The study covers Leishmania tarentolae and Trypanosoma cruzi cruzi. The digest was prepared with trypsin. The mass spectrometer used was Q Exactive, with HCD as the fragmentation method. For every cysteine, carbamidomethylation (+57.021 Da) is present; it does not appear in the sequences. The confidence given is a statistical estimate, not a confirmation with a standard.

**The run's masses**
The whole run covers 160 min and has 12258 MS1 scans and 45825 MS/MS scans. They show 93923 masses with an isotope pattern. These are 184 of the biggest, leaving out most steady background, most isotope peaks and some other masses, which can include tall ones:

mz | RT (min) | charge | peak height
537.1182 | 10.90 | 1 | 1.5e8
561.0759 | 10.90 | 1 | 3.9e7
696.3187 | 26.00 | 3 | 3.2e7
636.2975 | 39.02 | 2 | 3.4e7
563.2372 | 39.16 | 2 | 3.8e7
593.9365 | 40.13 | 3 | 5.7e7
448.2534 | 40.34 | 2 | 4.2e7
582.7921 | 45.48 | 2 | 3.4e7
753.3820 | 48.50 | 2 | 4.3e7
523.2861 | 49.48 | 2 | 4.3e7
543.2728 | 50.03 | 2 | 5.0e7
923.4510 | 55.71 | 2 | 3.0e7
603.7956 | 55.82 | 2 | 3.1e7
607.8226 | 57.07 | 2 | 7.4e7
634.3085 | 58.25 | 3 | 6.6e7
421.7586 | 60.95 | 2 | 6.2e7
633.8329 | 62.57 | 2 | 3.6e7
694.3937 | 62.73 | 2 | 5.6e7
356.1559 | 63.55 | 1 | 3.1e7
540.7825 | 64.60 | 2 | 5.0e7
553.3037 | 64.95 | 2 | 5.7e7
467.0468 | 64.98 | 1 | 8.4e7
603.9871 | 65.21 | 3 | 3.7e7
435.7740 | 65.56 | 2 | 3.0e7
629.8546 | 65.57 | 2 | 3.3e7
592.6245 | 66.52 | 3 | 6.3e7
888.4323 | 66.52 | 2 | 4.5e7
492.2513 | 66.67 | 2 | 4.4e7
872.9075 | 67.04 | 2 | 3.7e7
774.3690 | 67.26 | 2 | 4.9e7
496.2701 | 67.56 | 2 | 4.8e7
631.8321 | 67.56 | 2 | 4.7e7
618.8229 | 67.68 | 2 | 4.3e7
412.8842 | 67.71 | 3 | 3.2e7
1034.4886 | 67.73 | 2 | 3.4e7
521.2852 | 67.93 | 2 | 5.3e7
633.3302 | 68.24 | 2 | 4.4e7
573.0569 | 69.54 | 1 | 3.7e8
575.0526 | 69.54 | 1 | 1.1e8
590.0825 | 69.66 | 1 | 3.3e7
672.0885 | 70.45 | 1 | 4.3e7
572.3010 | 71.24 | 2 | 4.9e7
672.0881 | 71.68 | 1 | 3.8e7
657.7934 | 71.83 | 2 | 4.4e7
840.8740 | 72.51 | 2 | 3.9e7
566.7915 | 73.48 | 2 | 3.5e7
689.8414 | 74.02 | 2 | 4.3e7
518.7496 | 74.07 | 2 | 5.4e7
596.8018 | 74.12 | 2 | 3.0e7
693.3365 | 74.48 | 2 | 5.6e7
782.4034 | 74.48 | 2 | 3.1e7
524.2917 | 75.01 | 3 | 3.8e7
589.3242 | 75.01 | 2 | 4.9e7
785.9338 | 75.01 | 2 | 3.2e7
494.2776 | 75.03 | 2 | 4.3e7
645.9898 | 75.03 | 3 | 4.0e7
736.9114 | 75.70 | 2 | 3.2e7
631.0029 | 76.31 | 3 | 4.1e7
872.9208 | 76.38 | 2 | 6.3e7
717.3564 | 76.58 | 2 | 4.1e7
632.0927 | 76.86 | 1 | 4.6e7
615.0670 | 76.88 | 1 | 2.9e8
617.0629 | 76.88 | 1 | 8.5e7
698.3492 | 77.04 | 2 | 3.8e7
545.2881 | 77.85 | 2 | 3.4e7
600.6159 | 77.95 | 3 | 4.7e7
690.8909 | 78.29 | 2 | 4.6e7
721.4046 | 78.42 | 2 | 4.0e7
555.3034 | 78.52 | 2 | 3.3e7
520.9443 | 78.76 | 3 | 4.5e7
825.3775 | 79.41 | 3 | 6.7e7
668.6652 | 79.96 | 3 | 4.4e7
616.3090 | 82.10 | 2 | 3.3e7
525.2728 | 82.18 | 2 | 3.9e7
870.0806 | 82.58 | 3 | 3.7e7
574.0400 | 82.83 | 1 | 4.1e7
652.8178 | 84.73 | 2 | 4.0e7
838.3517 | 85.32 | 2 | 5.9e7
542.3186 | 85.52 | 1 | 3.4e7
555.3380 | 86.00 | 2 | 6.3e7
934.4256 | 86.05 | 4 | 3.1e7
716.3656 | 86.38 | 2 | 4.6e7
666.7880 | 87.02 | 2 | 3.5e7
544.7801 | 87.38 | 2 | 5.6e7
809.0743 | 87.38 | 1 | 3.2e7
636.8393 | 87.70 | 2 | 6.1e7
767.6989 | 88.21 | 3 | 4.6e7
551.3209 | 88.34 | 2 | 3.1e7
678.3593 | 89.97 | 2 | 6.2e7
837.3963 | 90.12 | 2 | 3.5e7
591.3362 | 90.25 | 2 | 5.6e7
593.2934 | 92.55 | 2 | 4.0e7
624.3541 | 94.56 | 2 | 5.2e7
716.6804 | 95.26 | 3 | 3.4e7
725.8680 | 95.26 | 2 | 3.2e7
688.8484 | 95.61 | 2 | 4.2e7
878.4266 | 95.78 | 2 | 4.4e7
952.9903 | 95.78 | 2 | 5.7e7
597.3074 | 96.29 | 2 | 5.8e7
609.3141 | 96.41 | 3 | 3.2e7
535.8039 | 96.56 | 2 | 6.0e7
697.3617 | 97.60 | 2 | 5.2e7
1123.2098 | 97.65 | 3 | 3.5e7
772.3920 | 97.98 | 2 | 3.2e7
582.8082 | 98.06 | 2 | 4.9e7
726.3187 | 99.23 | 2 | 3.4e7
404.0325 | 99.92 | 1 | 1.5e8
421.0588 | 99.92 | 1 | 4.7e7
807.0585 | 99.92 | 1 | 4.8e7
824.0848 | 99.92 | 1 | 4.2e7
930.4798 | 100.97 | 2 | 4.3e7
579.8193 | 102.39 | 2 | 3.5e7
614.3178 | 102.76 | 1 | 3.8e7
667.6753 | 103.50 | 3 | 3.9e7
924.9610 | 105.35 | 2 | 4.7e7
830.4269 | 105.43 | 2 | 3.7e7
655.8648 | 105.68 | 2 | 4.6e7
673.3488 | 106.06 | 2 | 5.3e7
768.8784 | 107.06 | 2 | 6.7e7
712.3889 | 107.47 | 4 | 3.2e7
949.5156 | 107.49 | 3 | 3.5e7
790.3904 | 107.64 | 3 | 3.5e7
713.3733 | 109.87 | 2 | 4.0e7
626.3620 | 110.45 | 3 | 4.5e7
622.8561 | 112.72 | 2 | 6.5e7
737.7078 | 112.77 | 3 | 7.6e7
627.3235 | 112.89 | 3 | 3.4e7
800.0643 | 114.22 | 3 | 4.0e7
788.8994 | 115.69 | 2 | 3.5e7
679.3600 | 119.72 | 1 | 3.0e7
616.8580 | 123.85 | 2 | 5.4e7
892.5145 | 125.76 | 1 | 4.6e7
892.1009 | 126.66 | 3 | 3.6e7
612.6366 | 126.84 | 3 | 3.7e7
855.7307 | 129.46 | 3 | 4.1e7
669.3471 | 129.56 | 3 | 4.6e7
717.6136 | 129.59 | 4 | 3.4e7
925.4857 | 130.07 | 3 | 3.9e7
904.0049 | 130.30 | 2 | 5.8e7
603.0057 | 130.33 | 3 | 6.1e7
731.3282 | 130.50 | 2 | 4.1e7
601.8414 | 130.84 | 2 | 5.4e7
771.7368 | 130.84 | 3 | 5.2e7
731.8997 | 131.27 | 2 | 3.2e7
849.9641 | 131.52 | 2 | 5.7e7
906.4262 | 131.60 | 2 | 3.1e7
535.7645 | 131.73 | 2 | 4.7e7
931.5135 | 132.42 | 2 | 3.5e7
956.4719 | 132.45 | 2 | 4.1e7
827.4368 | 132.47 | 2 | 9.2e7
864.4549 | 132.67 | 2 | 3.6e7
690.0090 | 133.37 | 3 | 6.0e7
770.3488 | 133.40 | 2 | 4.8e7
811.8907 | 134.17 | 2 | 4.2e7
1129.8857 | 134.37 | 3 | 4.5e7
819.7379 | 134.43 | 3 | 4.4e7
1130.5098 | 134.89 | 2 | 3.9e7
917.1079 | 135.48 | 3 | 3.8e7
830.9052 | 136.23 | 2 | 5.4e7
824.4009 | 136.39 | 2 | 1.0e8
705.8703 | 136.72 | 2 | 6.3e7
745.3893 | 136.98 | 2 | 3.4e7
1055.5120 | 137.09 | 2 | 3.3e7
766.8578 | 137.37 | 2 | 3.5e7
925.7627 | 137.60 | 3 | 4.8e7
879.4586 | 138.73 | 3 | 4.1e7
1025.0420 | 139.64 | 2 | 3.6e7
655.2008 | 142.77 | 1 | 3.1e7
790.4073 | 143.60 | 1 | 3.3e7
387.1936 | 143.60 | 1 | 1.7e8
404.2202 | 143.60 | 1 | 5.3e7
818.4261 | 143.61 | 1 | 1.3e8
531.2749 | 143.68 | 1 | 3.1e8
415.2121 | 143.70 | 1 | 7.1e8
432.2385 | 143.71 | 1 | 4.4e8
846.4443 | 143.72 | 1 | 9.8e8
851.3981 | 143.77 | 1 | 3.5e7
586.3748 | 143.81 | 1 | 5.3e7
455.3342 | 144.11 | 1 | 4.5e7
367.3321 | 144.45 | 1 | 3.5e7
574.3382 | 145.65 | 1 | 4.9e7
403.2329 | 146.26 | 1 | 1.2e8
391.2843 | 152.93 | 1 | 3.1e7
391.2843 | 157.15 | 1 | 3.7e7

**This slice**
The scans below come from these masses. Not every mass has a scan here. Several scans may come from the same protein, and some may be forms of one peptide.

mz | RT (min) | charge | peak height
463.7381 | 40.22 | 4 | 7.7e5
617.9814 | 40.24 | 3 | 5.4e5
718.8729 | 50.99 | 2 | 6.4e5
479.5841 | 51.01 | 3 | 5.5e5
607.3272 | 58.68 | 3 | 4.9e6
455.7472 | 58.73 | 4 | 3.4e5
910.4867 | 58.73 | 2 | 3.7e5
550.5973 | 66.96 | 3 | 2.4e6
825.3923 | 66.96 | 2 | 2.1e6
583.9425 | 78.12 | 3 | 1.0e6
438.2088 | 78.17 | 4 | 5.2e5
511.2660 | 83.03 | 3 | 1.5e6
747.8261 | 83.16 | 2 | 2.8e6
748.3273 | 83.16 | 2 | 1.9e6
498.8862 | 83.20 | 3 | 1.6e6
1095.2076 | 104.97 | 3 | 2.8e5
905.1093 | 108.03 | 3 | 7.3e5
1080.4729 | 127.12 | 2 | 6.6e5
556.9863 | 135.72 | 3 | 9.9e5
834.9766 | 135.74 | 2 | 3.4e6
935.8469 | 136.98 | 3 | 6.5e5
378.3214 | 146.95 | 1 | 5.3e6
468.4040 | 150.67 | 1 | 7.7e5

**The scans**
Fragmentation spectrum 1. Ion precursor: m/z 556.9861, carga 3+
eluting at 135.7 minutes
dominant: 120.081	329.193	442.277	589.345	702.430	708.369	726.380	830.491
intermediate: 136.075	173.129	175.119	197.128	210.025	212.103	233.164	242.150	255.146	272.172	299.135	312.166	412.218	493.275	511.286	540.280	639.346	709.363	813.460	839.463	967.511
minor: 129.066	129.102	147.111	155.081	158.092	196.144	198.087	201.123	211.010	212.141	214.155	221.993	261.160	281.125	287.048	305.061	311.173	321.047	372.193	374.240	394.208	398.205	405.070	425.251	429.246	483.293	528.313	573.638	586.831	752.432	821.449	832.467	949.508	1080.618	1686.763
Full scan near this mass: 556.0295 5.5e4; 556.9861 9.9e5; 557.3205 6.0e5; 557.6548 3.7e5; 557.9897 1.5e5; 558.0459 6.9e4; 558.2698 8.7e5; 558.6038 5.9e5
Rank 1: VPNSLQSLQLFLGPR
How sure: fairly high, 95%
Other candidates: n/a
Ion assignments: 329.193 -> y3, 589.345 -> y5, 120.081 -> F immonium, 442.277 -> y4, 702.430 -> y6, 830.491 -> y7, 726.380 -> b7, 708.369 -> b7-H2O, 639.346 -> b6, 540.280 -> int. PNSLQ, 813.460 -> y7-NH3, 233.164 -> int. LF-CO, 173.129 -> int. SL-CO, 967.511 -> b9, 312.166 -> y3-NH3, 255.146 -> y2-NH3, 175.119 -> y1, 511.286 -> b5, 299.135 -> int. PNS, 242.150 -> int. LQ, 839.463 -> b8, 493.275 -> b5-H2O, 197.128 -> b2, 212.103 -> int. PN, 412.218 -> int. PNSL, 272.172 -> y2, 261.160 -> int. LF, 483.293 -> a5, 201.123 -> int. SL, 398.205 -> b4, 425.251 -> y4-NH3, 821.449 -> b8-H2O, 214.155 -> int. LQ-CO, 949.508 -> b9-H2O, 158.092 -> y1-NH3, 311.173 -> b3, 155.081 -> int. GP, 281.125 -> int. PNS-H2O

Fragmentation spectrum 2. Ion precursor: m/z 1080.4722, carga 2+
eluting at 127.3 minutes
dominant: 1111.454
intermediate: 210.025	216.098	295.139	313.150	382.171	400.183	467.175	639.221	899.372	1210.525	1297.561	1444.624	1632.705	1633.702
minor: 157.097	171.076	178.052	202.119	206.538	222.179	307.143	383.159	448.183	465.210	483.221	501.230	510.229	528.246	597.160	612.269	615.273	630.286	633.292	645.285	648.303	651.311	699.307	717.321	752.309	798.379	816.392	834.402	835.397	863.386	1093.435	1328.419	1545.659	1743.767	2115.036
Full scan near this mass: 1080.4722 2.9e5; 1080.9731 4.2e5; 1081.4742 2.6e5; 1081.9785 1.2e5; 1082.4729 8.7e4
Rank 1: TNPSQSTFSVPDFIGDCCK
How sure: high, 99%
Other candidates: n/a
Ion assignments: 1111.454 -> y9, 639.221 -> y5, 313.150 -> b3, 216.098 -> b2, 899.372 -> y7, 1297.561 -> y11, 467.175 -> y3, 295.139 -> b3-H2O, 400.183 -> b4, 1444.624 -> y12, 1633.702 -> y14 13C, 1632.705 -> y14, 382.171 -> b4-H2O, 1210.525 -> y10, 752.309 -> y6, 1545.659 -> y13, 648.303 -> int. PSQSTF, 835.397 -> a8, 645.285 -> int. PDFIGD, 615.273 -> b6, 1093.435 -> y9-H2O, 307.143 -> y2, 510.229 -> b5-H2O, 501.230 -> int. PSQST, 863.386 -> b8, 383.159 -> b4-NH3, 528.246 -> b5

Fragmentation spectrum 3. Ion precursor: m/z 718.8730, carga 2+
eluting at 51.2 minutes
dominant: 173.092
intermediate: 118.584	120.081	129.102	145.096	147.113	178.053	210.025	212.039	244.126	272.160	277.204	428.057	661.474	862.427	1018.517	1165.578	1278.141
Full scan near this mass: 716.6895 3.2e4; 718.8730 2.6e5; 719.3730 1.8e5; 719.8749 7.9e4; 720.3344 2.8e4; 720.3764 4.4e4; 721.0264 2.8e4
Rank 1: TAVFGVDKAGETNK
How sure: fairly high, 90%
Other candidates: n/a
Ion assignments: 173.092 -> b2, 145.096 -> a2, 129.102 -> y1-H2O, 272.160 -> b3, 1018.517 -> y10, 1165.578 -> y11, 862.427 -> y8, 120.081 -> F immonium, 147.113 -> y1, 244.126 -> y2-NH3

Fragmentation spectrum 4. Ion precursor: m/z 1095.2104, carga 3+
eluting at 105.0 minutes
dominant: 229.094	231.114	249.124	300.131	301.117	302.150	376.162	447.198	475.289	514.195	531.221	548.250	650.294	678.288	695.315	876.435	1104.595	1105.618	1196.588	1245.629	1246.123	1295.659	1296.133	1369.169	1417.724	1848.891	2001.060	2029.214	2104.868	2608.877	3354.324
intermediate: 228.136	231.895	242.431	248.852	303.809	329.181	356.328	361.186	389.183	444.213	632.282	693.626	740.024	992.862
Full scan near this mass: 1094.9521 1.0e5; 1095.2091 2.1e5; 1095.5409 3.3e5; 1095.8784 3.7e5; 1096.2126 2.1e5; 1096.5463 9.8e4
Rank 1: FTANNFVVTNIDVQSSEPTDEKTRDSLQK
How sure: fairly high, 90%
Other candidates: n/a
Ion assignments: 531.221 -> b5-NH3, 231.114 -> b2-H2O, 475.289 -> y4, 1246.123 -> y22++ 13C, 678.288 -> b6-NH3, 1417.724 -> y12, 302.150 -> b3-H2O, 1104.595 -> y9, 376.162 -> int. NNF, 249.124 -> b2, 876.435 -> b8-NH3, 1848.891 -> y16, 447.198 -> int. ANNF, 300.131 -> int. ANN, 1245.629 -> y22++, 229.094 -> int. NN, 548.250 -> b5, 695.315 -> b6, 361.186 -> int. NFV, 329.181 -> int. TNI, 228.136 -> int. NI

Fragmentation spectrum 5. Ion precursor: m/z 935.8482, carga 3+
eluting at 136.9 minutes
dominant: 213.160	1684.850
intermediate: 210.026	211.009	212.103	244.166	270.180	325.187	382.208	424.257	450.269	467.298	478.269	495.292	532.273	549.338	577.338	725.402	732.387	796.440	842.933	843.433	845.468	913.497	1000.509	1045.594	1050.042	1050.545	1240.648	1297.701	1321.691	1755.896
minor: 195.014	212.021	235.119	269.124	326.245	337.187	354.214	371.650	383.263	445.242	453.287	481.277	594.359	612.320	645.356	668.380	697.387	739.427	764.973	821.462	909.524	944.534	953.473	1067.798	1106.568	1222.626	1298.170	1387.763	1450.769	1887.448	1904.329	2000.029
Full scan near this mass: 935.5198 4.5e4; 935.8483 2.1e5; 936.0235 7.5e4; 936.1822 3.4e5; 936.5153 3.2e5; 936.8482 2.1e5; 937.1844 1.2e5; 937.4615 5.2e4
Rank 1: IVLGPNLVMLAPHEEFTVLSLSGGSPK
How sure: high, 99%
Other candidates: n/a
Ion assignments: 213.160 -> b2, 1684.850 -> y16, 845.468 -> y9, 732.387 -> y8, 1755.896 -> y17, 244.166 -> y2, 1240.648 -> y24++, 843.433 -> y16++ 13C, 382.208 -> int. LGPN, 212.103 -> int. PN, 1321.691 -> y13, 1050.545 -> y20++ 13C, 325.187 -> int. PNL, 842.933 -> y16++, 577.338 -> b6-NH3, 1045.594 -> y11, 532.273 -> y6, 424.257 -> int. PNLV, 270.180 -> int. VLG, 1050.042 -> y20++, 1000.509 -> y19++, 269.124 -> int. GPN, 1450.769 -> y14, 1106.568 -> y21++, 2000.029 -> y19, 645.356 -> y7, 594.359 -> b6, 944.534 -> y10, 235.119 -> int. PH, 326.245 -> b3, 445.242 -> y5, 668.380 -> int. PNLVML, 383.263 -> b4

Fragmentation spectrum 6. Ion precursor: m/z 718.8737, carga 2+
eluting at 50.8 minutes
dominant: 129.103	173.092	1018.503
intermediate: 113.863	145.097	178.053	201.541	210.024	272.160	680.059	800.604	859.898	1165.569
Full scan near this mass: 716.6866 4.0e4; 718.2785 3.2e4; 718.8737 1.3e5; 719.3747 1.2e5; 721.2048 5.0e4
The same precursor as scan 3 and at about the same time. The peaks in common include scan 3's b2, b3, y10 and y11.
Rank 1: TAVFGVDKAGETNK
How sure: low, 60%
Other candidates: none of these [low, 40%]
Ion assignments: 173.092 -> b2, 1018.503 -> y10, 129.103 -> y1-H2O, 272.160 -> b3, 145.097 -> a2, 1165.569 -> y11

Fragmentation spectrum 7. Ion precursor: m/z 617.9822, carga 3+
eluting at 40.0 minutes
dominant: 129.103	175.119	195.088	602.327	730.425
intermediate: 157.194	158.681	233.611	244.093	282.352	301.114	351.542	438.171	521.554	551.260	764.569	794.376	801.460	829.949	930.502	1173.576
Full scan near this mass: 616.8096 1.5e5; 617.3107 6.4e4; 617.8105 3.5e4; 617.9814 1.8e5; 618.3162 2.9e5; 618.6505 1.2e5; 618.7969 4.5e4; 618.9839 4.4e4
Rank 1: HGNELKDQEAKGQLER
How sure: high, 99%
Other candidates: n/a
Ion assignments: 602.327 -> y5, 175.119 -> y1, 195.088 -> b2, 730.425 -> y6, 551.260 -> b5, 801.460 -> y7, 930.502 -> y8, 438.171 -> b4, 1173.576 -> y10, 301.114 -> int. GNE, 244.093 -> int. NE, 794.376 -> b7

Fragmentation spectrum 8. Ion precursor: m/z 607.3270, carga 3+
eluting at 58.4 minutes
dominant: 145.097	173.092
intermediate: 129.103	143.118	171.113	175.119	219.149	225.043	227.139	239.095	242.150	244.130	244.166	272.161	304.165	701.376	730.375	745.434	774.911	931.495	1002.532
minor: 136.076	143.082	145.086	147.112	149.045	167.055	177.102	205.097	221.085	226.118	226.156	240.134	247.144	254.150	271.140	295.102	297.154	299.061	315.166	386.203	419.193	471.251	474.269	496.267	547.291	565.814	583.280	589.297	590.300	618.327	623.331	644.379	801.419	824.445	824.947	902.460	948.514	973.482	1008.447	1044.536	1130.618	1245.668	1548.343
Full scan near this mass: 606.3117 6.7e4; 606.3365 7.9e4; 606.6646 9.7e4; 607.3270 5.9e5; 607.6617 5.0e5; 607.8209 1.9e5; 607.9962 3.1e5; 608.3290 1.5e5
Rank 1: TAVFGVDKAGETNKNLR
How sure: high, 99%
Other candidates: n/a
Ion assignments: 173.092 -> b2, 145.097 -> a2, 1002.532 -> y9, 272.161 -> b3, 244.166 -> a3, 931.495 -> y8, 219.149 -> int. VF-CO, 175.119 -> y1, 774.911 -> y14++, 171.113 -> int. AV, 701.376 -> y13++, 244.130 -> int. DK, 143.118 -> int. AV-CO, 745.434 -> y6, 304.165 -> int. VFG, 801.419 -> b8-NH3, 247.144 -> int. VF, 824.947 -> y15++ 13C, 177.102 -> int. FG-CO, 419.193 -> int. FGVD, 205.097 -> int. FG, 824.445 -> y15++, 565.814 -> y10++, 623.331 -> y11++, 644.379 -> y5, 1130.618 -> y10, 254.150 -> b3-H2O, 315.166 -> int. DKA
Another precursor seems to contribute: QKEIQKNFVLDQQAK, charge 3, m/z 606.34; its peaks: 147.112 -> y1, 386.203 -> b3, 474.269 -> y4, 589.297 -> y5, 948.514 -> y8

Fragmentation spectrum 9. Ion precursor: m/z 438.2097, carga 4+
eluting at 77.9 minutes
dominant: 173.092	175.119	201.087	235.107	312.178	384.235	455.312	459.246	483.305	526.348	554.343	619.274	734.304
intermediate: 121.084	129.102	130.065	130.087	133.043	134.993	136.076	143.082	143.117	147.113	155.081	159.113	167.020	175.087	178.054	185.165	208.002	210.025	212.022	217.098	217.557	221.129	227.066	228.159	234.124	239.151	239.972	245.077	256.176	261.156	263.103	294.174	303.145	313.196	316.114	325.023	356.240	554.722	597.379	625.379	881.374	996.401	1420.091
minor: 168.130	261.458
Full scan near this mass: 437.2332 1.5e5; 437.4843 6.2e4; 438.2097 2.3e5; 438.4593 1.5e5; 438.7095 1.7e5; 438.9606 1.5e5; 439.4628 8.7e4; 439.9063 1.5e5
Rank 1: VRGAVAAEDFDCFHR
How sure: high, 99%
Other candidates: n/a
Ion assignments: 483.305 -> b5, 384.235 -> b4, 554.343 -> b6, 175.119 -> y1, 455.312 -> a5, 619.274 -> y4, 734.304 -> y5, 235.107 -> int. DF-CO, 312.178 -> y2, 173.092 -> int. AE-CO, 526.348 -> a6, 201.087 -> int. AE, 459.246 -> y3, 356.240 -> a4, 881.374 -> y6, 625.379 -> b7, 263.103 -> int. DF, 143.082 -> int. AA, 996.401 -> y7, 245.077 -> int. ED, 597.379 -> a7, 316.114 -> int. AED, 239.151 -> b2-NH3, 227.066 -> int. ED-H2O, 133.043 -> C(cam) immonium, 256.176 -> b2, 313.196 -> b3

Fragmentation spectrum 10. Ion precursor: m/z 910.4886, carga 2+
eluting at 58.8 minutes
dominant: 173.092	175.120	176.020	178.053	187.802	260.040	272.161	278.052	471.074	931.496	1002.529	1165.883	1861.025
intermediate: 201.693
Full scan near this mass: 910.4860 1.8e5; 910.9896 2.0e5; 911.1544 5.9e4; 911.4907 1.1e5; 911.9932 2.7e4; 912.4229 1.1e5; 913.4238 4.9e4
Same neutral mass as scan 8, at another charge and at about the same time. The peaks in common include scan 8's b2, b3, y1, y8 and y9.
Rank 1: TAVFGVDKAGETNKNLR
How sure: fairly high, 90%
Other candidates: n/a
Ion assignments: 931.496 -> y8, 173.092 -> b2, 272.161 -> b3, 175.120 -> y1, 1002.529 -> y9

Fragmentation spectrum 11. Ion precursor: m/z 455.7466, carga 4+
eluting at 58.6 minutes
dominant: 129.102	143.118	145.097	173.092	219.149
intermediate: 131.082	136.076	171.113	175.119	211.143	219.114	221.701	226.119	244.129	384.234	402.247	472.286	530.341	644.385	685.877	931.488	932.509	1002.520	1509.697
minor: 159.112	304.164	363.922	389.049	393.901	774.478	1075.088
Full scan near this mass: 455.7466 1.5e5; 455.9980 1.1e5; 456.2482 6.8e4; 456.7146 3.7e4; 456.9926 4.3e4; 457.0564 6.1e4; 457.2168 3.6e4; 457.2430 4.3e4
The same neutral mass as scan 8, in a different charge state and at about the same time. Shared peaks include that scan's b2, y1, y5 and y8.
Rank 1: TAVFGVDKAGETNKNLR
How sure: fairly high, 90%
Other candidates: n/a
Ion assignments: 145.097 -> a2, 173.092 -> b2, 143.118 -> int. AV-CO, 175.119 -> y1, 384.234 -> y3-H2O, 931.488 -> y8, 244.129 -> int. DK, 402.247 -> y3, 171.113 -> int. AV, 530.341 -> y4, 644.385 -> y5, 304.164 -> int. VFG

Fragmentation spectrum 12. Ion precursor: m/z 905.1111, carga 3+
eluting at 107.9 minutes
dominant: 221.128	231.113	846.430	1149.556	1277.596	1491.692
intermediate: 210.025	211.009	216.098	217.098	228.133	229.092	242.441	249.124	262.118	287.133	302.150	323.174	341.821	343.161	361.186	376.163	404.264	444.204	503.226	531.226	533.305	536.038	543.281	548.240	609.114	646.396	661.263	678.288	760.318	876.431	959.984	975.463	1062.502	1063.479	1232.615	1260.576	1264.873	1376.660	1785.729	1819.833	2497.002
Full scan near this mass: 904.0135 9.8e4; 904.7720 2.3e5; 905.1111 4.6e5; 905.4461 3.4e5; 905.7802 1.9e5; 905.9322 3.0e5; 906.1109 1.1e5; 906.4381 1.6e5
Rank 1: FTANNFVVTNIDVQSSEPTDEKTR at M+1
How sure: high, 99%
Other candidates: n/a
Ion assignments: 846.430 -> y7, 1149.556 -> y10, 231.113 -> b2-H2O, 1277.596 -> y11, 1491.692 -> y13, 221.128 -> a2, 249.124 -> b2, 1062.502 -> y9, 1376.660 -> y12, 302.150 -> b3-H2O, 533.305 -> y4, 216.098 -> int. TN, 531.226 -> b5-NH3, 1260.576 -> y11-NH3, 975.463 -> y8, 678.288 -> b6-NH3, 1819.833 -> y16, 404.264 -> y3, 876.431 -> b8-NH3, 959.984 -> y17++, 548.240 -> b5, 361.186 -> int. NFV, 229.092 -> int. NN, 1232.615 -> y22++, 376.163 -> int. NNF, 343.161 -> int. NID, 262.118 -> int. NF, 287.133 -> int. TAN, 228.133 -> int. NI

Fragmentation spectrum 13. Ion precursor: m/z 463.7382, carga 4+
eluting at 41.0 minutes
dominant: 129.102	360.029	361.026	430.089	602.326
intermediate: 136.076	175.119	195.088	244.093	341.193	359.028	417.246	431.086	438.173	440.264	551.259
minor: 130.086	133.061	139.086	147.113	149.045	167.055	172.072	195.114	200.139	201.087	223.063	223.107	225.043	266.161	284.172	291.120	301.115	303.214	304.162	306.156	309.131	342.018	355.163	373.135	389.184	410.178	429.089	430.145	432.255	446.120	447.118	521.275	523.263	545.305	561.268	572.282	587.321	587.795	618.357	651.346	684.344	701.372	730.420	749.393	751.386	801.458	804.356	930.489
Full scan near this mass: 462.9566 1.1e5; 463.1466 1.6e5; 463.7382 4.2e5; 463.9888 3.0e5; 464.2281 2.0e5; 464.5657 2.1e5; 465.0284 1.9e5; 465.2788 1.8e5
Same neutral mass as scan 7, at another charge. Recurring here: scan 7's b2, b4, b5, y1, y5, y6 and y7.
Rank 1: HGNELKDQEAKGQLER
How sure: high, 99%
Other candidates: n/a
Ion assignments: 602.326 -> y5, 438.173 -> b4, 195.088 -> b2, 175.119 -> y1, 551.259 -> b5, 417.246 -> y3, 730.420 -> y6, 309.131 -> b3, 801.458 -> y7, 304.162 -> y2, 410.178 -> a4, 651.346 -> y11++, 291.120 -> b3-H2O, 523.263 -> a5, 545.305 -> y4, 373.135 -> int. DQE, 521.275 -> y9-NH3++, 301.115 -> int. GNE, 389.184 -> b7-NH3++
Another precursor seems to contribute: MKETAENFVGHK, charge 3, m/z 464.23; its peaks: 147.113 -> y1, 284.172 -> y2, 341.193 -> y3, 440.264 -> y4, 561.268 -> b5, 701.372 -> y6, 804.356 -> b7

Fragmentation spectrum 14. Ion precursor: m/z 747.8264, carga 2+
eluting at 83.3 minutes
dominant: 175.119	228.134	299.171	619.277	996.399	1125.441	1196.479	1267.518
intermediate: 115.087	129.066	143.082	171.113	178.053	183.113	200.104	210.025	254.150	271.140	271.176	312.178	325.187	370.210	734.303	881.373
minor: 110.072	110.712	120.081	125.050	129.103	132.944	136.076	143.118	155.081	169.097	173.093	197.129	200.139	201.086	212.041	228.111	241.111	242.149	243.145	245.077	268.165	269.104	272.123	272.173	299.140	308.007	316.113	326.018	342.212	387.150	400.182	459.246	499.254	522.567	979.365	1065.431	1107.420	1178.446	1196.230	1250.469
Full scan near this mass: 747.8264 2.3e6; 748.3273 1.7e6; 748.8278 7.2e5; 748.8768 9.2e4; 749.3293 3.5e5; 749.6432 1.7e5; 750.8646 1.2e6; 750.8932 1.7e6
Compared with scan 9, the neutral mass is about 255.17 Da lighter. Shared peaks include scan 9's y1, y2, y3, y4, y5, y6 and y7. Shifted by that mass: that scan's b4 to 129.066 (b2 here), b5 to 228.134 (b3 here), b6 to 299.171 (b4 here), b7 to 370.210 (b5 here).
Rank 1: GAVAAEDFDCFHR
How sure: high, 99%
Other candidates: n/a
Ion assignments: 228.134 -> b3, 1196.479 -> y9, 1125.441 -> y8, 996.399 -> y7, 1267.518 -> y10, 175.119 -> y1, 299.171 -> b4, 619.277 -> y4, 881.373 -> y6, 171.113 -> int. AV, 734.303 -> y5, 143.082 -> int. AA, 312.178 -> y2, 129.066 -> b2, 271.176 -> a4, 115.087 -> int. AA-CO, 370.210 -> b5, 342.212 -> a5, 143.118 -> int. AV-CO, 110.072 -> H immonium, 242.149 -> int. AVA, 201.086 -> int. AE, 459.246 -> y3, 200.139 -> a3, 316.113 -> int. AED, 272.123 -> int. AAE, 173.093 -> int. AE-CO, 979.365 -> y7-NH3, 120.081 -> F immonium, 387.150 -> int. AAED, 245.077 -> int. ED, 499.254 -> b6

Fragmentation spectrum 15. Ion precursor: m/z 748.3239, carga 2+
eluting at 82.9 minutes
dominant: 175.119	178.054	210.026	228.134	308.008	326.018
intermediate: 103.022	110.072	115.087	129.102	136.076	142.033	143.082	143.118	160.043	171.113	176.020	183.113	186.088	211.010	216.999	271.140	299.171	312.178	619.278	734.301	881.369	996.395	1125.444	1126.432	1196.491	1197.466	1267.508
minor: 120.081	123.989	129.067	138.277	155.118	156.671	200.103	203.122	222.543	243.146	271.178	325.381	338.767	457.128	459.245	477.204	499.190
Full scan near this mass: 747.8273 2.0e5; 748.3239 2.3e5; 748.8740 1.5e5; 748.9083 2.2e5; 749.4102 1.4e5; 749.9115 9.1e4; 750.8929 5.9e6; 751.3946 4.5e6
Rank 1: GAVAAEDFDCFHR at M+1
How sure: high, 99%
Other candidates: n/a
Ion assignments: 228.134 -> b3, 175.119 -> y1, 1125.444 -> y8, 1196.491 -> y9, 299.171 -> b4, 1267.508 -> y10, 996.395 -> y7, 619.278 -> y4, 881.369 -> y6, 734.301 -> y5, 110.072 -> H immonium, 312.178 -> y2, 271.178 -> a4, 459.245 -> y3, 129.067 -> b2, 120.081 -> F immonium

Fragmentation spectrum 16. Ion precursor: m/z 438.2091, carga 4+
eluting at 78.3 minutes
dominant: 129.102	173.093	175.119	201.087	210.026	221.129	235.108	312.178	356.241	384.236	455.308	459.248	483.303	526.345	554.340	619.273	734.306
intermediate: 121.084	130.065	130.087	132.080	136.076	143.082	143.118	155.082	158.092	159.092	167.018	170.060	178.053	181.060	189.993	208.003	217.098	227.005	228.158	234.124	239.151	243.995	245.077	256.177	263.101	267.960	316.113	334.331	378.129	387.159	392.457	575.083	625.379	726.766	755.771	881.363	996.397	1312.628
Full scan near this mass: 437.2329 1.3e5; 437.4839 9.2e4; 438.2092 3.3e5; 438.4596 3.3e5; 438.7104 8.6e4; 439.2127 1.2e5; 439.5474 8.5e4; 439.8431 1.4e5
Same precursor as scan 9 and at about the same time. The peaks in common include that scan's b7, y1, y2, y3, y4, y5, y6 and y7.
Rank 1: VRGAVAAEDFDCFHR
How sure: high, 99%
Other candidates: n/a
Ion assignments: 384.236 -> b4, 175.119 -> y1, 734.306 -> y5, 483.303 -> b5, 554.340 -> b6, 619.273 -> y4, 173.093 -> int. AE-CO, 312.178 -> y2, 235.108 -> int. DF-CO, 455.308 -> a5, 356.241 -> a4, 526.345 -> a6, 459.248 -> y3, 201.087 -> int. AE, 143.082 -> int. AA, 881.363 -> y6, 996.397 -> y7, 625.379 -> b7, 245.077 -> int. ED, 239.151 -> b2-NH3, 316.113 -> int. AED, 263.101 -> int. DF, 256.177 -> b2, 158.092 -> y1-NH3, 378.129 -> int. DFD

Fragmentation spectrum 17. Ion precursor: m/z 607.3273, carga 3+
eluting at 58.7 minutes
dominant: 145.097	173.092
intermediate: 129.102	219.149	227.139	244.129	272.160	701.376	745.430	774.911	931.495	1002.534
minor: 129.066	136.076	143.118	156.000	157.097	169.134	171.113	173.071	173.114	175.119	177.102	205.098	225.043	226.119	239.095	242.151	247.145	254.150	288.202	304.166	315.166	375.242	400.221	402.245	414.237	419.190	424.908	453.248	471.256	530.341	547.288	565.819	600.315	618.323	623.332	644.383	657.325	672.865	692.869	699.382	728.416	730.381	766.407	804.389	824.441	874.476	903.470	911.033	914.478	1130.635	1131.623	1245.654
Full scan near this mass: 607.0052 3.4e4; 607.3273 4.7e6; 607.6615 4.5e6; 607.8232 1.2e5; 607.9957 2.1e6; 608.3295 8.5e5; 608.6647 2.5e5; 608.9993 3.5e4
Same precursor as scan 8 and at about the same time. The peaks in common include scan 8's y8, y9, y10, y10++, y11++, y13++, y14++ and y15++.
Rank 1: TAVFGVDKAGETNKNLR
How sure: high, 99%
Other candidates: n/a
Ion assignments: 173.092 -> b2, 145.097 -> a2, 272.160 -> b3, 931.495 -> y8, 1002.534 -> y9, 129.102 -> int. GV-CO, 774.911 -> y14++, 701.376 -> y13++, 219.149 -> int. VF-CO, 244.129 -> int. DK, 745.430 -> y6, 304.166 -> int. VFG, 824.441 -> y15++, 175.119 -> y1, 419.190 -> int. FGVD, 205.098 -> int. FG, 143.118 -> int. AV-CO, 247.145 -> int. VF, 623.332 -> y11++, 402.245 -> y3, 1245.654 -> y11, 565.819 -> y10++, 1130.635 -> y10, 171.113 -> int. AV, 530.341 -> y4, 874.476 -> y7, 254.150 -> b3-H2O, 644.383 -> y5, 400.221 -> int. GVDK, 315.166 -> int. DKA, 692.869 -> y13-NH3++, 672.865 -> y12++, 157.097 -> int. GV, 414.237 -> int. VDKA, 177.102 -> int. FG-CO, 288.202 -> y2, 129.066 -> int. AG

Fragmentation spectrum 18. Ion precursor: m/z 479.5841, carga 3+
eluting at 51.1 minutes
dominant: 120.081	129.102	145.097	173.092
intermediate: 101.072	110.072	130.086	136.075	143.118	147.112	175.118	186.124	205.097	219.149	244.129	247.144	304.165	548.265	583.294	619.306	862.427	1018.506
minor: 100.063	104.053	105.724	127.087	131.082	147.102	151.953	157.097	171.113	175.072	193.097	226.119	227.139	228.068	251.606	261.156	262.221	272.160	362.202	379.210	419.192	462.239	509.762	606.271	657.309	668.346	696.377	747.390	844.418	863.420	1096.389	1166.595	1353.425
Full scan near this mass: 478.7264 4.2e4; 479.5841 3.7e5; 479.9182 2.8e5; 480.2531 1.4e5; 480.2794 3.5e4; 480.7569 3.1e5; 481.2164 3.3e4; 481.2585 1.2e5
The same neutral mass as scan 3, at another charge and at about the same time. The peaks in common include scan 3's b2, b3, y1, y8 and y10.
Rank 1: TAVFGVDKAGETNK
How sure: high, 99%
Other candidates: n/a
Ion assignments: 145.097 -> a2, 173.092 -> b2, 129.102 -> y1-H2O, 120.081 -> F immonium, 219.149 -> int. VF-CO, 147.112 -> y1, 1018.506 -> y10, 619.306 -> y6, 205.097 -> int. FG, 862.427 -> y8, 130.086 -> y1-NH3, 548.265 -> y5, 304.165 -> int. VFG, 143.118 -> int. AV-CO, 583.294 -> y11++, 244.129 -> y2-NH3, 247.144 -> int. VF, 272.160 -> b3, 261.156 -> y2, 362.202 -> y3, 171.113 -> int. AV, 419.192 -> int. FGVD, 509.762 -> y10++, 747.390 -> y7, 131.082 -> y2++, 157.097 -> int. GV, 844.418 -> y8-H2O, 668.346 -> y13++

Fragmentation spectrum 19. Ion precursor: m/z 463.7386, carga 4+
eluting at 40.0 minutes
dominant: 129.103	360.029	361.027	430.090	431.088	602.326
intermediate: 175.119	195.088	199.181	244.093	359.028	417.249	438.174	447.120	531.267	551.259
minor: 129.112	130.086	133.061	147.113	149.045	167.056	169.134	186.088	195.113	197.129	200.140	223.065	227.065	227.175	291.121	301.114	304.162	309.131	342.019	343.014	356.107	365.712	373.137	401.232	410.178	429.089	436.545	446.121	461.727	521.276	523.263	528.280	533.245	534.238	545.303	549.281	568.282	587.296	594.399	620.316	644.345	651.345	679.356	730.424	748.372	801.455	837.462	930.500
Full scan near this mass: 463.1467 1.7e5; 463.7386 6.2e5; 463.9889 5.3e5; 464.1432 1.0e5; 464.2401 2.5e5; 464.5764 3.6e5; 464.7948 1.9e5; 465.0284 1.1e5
The same neutral mass as scan 7, in a different charge state and at about the same time. Shared peaks include scan 7's b2, b4, b5, y1, y5, y6, y7 and y8.
Rank 1: HGNELKDQEAKGQLER
How sure: high, 99%
Other candidates: n/a
Ion assignments: 602.326 -> y5, 438.174 -> b4, 175.119 -> y1, 551.259 -> b5, 195.088 -> b2, 417.249 -> y3, 587.296 -> y10++, 523.263 -> a5, 304.162 -> y2, 730.424 -> y6, 545.303 -> y4, 309.131 -> b3, 521.276 -> y9-NH3++, 410.178 -> a4, 930.500 -> y8, 291.121 -> b3-H2O, 801.455 -> y7, 301.114 -> int. GNE, 528.280 -> y4-NH3, 651.345 -> y11++, 129.112 -> R immonium, 533.245 -> b5-H2O, 401.232 -> y7++, 679.356 -> b6, 534.238 -> b5-NH3, 461.727 -> b8++, 365.712 -> y6++, 373.137 -> int. DQE, 436.545 -> b12+++
Another precursor seems to contribute: ARYSAAQLNNQR, charge 3, m/z 464.58; its peaks: 531.267 -> y4, 549.281 -> b5, 620.316 -> b6, 644.345 -> y5, 748.372 -> b7

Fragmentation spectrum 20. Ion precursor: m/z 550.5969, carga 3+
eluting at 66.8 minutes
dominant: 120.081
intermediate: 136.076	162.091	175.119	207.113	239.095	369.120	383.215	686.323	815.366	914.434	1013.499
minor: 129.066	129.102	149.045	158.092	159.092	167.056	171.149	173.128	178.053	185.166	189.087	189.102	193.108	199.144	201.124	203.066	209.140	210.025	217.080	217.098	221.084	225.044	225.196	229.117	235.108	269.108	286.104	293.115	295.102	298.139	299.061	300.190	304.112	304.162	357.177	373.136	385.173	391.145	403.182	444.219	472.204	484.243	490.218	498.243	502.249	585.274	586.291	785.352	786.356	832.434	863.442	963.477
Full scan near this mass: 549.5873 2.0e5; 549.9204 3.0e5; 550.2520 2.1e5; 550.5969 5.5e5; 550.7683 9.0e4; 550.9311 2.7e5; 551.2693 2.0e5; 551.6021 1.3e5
Rank 1: FSSDTVVVETSDHAR
How sure: high, 99%
Other candidates: n/a
Ion assignments: 120.081 -> F immonium, 207.113 -> a2, 914.434 -> y8, 175.119 -> y1, 815.366 -> y7, 1013.499 -> y9, 383.215 -> y3, 686.323 -> y6, 171.149 -> int. VV-CO, 235.108 -> b2, 304.112 -> int. SDT, 286.104 -> int. SDT-H2O, 201.124 -> int. TV, 585.274 -> y5, 403.182 -> int. SDTV, 199.144 -> int. VV, 173.128 -> int. TV-CO, 217.098 -> b2-H2O, 203.066 -> int. SD, 498.243 -> y4, 391.145 -> int. SSDT, 217.080 -> int. DT, 158.092 -> y1-NH3, 300.190 -> int. TVV, 189.087 -> int. TS, 229.117 -> int. VE

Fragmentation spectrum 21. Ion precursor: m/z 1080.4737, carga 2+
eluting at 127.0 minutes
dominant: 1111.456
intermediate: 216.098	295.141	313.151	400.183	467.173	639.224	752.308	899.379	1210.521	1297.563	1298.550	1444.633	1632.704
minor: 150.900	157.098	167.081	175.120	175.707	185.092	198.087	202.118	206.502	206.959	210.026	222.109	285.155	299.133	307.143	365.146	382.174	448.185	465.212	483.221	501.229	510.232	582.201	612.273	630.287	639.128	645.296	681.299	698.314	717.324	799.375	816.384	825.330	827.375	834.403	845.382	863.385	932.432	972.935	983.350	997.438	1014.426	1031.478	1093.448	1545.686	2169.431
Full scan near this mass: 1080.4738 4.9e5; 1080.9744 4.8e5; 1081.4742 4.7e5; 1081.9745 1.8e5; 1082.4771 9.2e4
The same precursor as scan 2 and at about the same time. The peaks in common include scan 2's y6, y7, y9, y10, y11, y12, y13 and y14.
Rank 1: TNPSQSTFSVPDFIGDCCK
How sure: high, 99%
Other candidates: n/a
Ion assignments: 1111.456 -> y9, 639.224 -> y5, 1297.563 -> y11, 313.151 -> b3, 295.141 -> b3-H2O, 216.098 -> b2, 467.173 -> y3, 899.379 -> y7, 1632.704 -> y14, 1210.521 -> y10, 400.183 -> b4, 1444.633 -> y12, 752.308 -> y6, 1545.686 -> y13, 382.174 -> b4-H2O, 185.092 -> int. PS, 307.143 -> y2, 863.385 -> b8, 510.232 -> b5-H2O, 972.935 -> y17++, 501.229 -> int. PSQST, 285.155 -> a3, 698.314 -> b7-H2O, 845.382 -> b8-H2O, 582.201 -> y4, 1093.448 -> y9-H2O, 299.133 -> int. NPS, 1031.478 -> b10-H2O, 167.081 -> int. PS-H2O, 157.098 -> int. PS-CO, 198.087 -> b2-H2O

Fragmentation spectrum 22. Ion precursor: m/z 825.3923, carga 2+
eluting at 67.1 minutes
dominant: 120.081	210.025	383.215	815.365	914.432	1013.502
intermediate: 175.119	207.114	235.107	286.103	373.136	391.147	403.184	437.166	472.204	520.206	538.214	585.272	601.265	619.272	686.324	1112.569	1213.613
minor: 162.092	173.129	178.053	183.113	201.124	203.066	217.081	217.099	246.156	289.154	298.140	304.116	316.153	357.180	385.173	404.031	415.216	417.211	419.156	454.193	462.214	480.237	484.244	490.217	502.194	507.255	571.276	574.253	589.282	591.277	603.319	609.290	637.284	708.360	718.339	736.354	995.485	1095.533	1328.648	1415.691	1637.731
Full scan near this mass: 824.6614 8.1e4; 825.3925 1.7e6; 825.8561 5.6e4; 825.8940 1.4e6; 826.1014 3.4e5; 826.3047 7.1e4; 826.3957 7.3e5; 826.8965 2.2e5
Same neutral mass as scan 20, in a different charge state and at about the same time. The peaks in common include that scan's b2, y1, y3, y5, y6, y7, y8 and y9.
Rank 1: FSSDTVVVETSDHAR
How sure: high, 99%
Other candidates: n/a
Ion assignments: 1013.502 -> y9, 914.432 -> y8, 815.365 -> y7, 383.215 -> y3, 120.081 -> F immonium, 1112.569 -> y10, 686.324 -> y6, 207.114 -> a2, 437.166 -> b4, 235.107 -> b2, 619.272 -> b6-H2O, 538.214 -> b5, 175.119 -> y1, 520.206 -> b5-H2O, 585.272 -> y5, 286.103 -> int. SDT-H2O, 1213.613 -> y11, 391.147 -> int. SSDT, 403.184 -> int. SDTV, 637.284 -> b6, 419.156 -> b4-H2O, 718.339 -> b7-H2O, 1415.691 -> y13, 298.140 -> int. DTV-H2O, 609.290 -> a6, 1328.648 -> y12, 736.354 -> b7, 201.124 -> int. TV, 217.099 -> b2-H2O, 316.153 -> int. DTV, 304.116 -> int. SDT, 246.156 -> y2, 173.129 -> int. TV-CO, 995.485 -> y9-H2O, 708.360 -> a7, 507.255 -> y9++, 183.113 -> int. TV-H2O, 480.237 -> y4-H2O, 217.081 -> int. DT, 415.216 -> int. DTVV, 203.066 -> int. SD, 1095.533 -> y10-NH3

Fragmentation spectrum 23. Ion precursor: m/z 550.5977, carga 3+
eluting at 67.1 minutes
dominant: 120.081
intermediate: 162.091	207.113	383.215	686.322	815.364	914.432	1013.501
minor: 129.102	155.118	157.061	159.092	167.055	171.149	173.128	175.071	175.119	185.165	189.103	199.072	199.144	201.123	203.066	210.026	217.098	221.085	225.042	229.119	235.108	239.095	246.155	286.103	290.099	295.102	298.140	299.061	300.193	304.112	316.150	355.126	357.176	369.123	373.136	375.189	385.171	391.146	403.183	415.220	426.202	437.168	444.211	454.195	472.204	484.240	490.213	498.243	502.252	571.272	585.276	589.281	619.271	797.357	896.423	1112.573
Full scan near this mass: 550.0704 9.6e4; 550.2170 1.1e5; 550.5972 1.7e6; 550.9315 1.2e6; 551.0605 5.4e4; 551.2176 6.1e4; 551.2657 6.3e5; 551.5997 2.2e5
Same neutral mass as scan 22, at another charge and at about the same time. Recurring here: that scan's y2, y3, y5, y6, y7, y8, y9 and y10.
Rank 1: FSSDTVVVETSDHAR
How sure: high, 99%
Other candidates: n/a
Ion assignments: 120.081 -> F immonium, 914.432 -> y8, 207.113 -> a2, 815.364 -> y7, 1013.501 -> y9, 686.322 -> y6, 383.215 -> y3, 235.108 -> b2, 304.112 -> int. SDT, 286.103 -> int. SDT-H2O, 175.119 -> y1, 171.149 -> int. VV-CO, 585.276 -> y5, 403.183 -> int. SDTV, 201.123 -> int. TV, 173.128 -> int. TV-CO, 199.144 -> int. VV, 217.098 -> b2-H2O, 391.146 -> int. SSDT, 298.140 -> int. DTV-H2O, 203.066 -> int. SD, 246.155 -> y2, 797.357 -> y7-H2O, 498.243 -> y4, 1112.573 -> y10, 316.150 -> int. DTV, 290.099 -> int. SSD, 175.071 -> int. SS, 896.423 -> y8-H2O, 619.271 -> b6-H2O, 229.119 -> int. VE, 300.193 -> int. TVV, 415.220 -> int. DTVV, 437.168 -> b4, 157.061 -> int. SS-H2O

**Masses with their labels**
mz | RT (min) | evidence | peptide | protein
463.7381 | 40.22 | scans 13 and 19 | HGNELKDQEAKGQLER | Major vault protein (A0A640KE01)
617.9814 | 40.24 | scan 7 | HGNELKDQEAKGQLER | Major vault protein (A0A640KE01)
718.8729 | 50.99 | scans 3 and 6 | TAVFGVDKAGETNK | Major vault protein (A0A640KE01)
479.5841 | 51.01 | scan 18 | TAVFGVDKAGETNK | Major vault protein (A0A640KE01)
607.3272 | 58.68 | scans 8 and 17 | TAVFGVDKAGETNKNLR | Major vault protein (A0A640KE01)
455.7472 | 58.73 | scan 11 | TAVFGVDKAGETNKNLR | Major vault protein (A0A640KE01)
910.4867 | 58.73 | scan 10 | TAVFGVDKAGETNKNLR | Major vault protein (A0A640KE01)
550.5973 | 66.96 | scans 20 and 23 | FSSDTVVVETSDHAR | Major vault protein (A0A640KE01)
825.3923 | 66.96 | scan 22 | FSSDTVVVETSDHAR | Major vault protein (A0A640KE01)
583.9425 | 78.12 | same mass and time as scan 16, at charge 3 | VRGAVAAEDFDCFHR | Major vault protein (A0A640KE01)
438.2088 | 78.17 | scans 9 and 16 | VRGAVAAEDFDCFHR | Major vault protein (A0A640KE01)
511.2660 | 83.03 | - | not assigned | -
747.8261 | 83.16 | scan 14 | GAVAAEDFDCFHR | Major vault protein (A0A640KE01)
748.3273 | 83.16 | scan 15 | GAVAAEDFDCFHR at M+1 | Major vault protein (A0A640KE01)
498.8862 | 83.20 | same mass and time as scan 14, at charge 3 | GAVAAEDFDCFHR | Major vault protein (A0A640KE01)
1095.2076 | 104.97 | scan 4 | FTANNFVVTNIDVQSSEPTDEKTRDSLQK | Major vault protein (A0A640KE01)
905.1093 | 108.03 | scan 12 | FTANNFVVTNIDVQSSEPTDEKTR at M+1 | Major vault protein (A0A640KE01)
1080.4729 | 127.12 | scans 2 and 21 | TNPSQSTFSVPDFIGDCCK | Major vault protein (A0A640KE01)
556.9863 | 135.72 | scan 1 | VPNSLQSLQLFLGPR | Major vault protein (A0A640KE01)
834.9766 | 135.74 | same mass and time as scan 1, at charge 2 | VPNSLQSLQLFLGPR | Major vault protein (A0A640KE01)
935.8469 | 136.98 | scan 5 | IVLGPNLVMLAPHEEFTVLSLSGGSPK | Major vault protein (A0A640KE01)
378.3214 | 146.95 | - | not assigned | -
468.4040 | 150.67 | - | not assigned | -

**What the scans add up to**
- Scans 1, 2, 3, 4, 5, 7, 8, 9, 10, 11, 12, 13, 14, 15, 16, 17, 18, 19, 20, 21, 22 and 23: 11 peptides of Major vault protein (LtaPh_0500700, A0A640KE01). These scans cover residues 472-528, 544-562, 568-582, 590-635 and 654-669 of its 833 residues. Scan 6 may belong here too.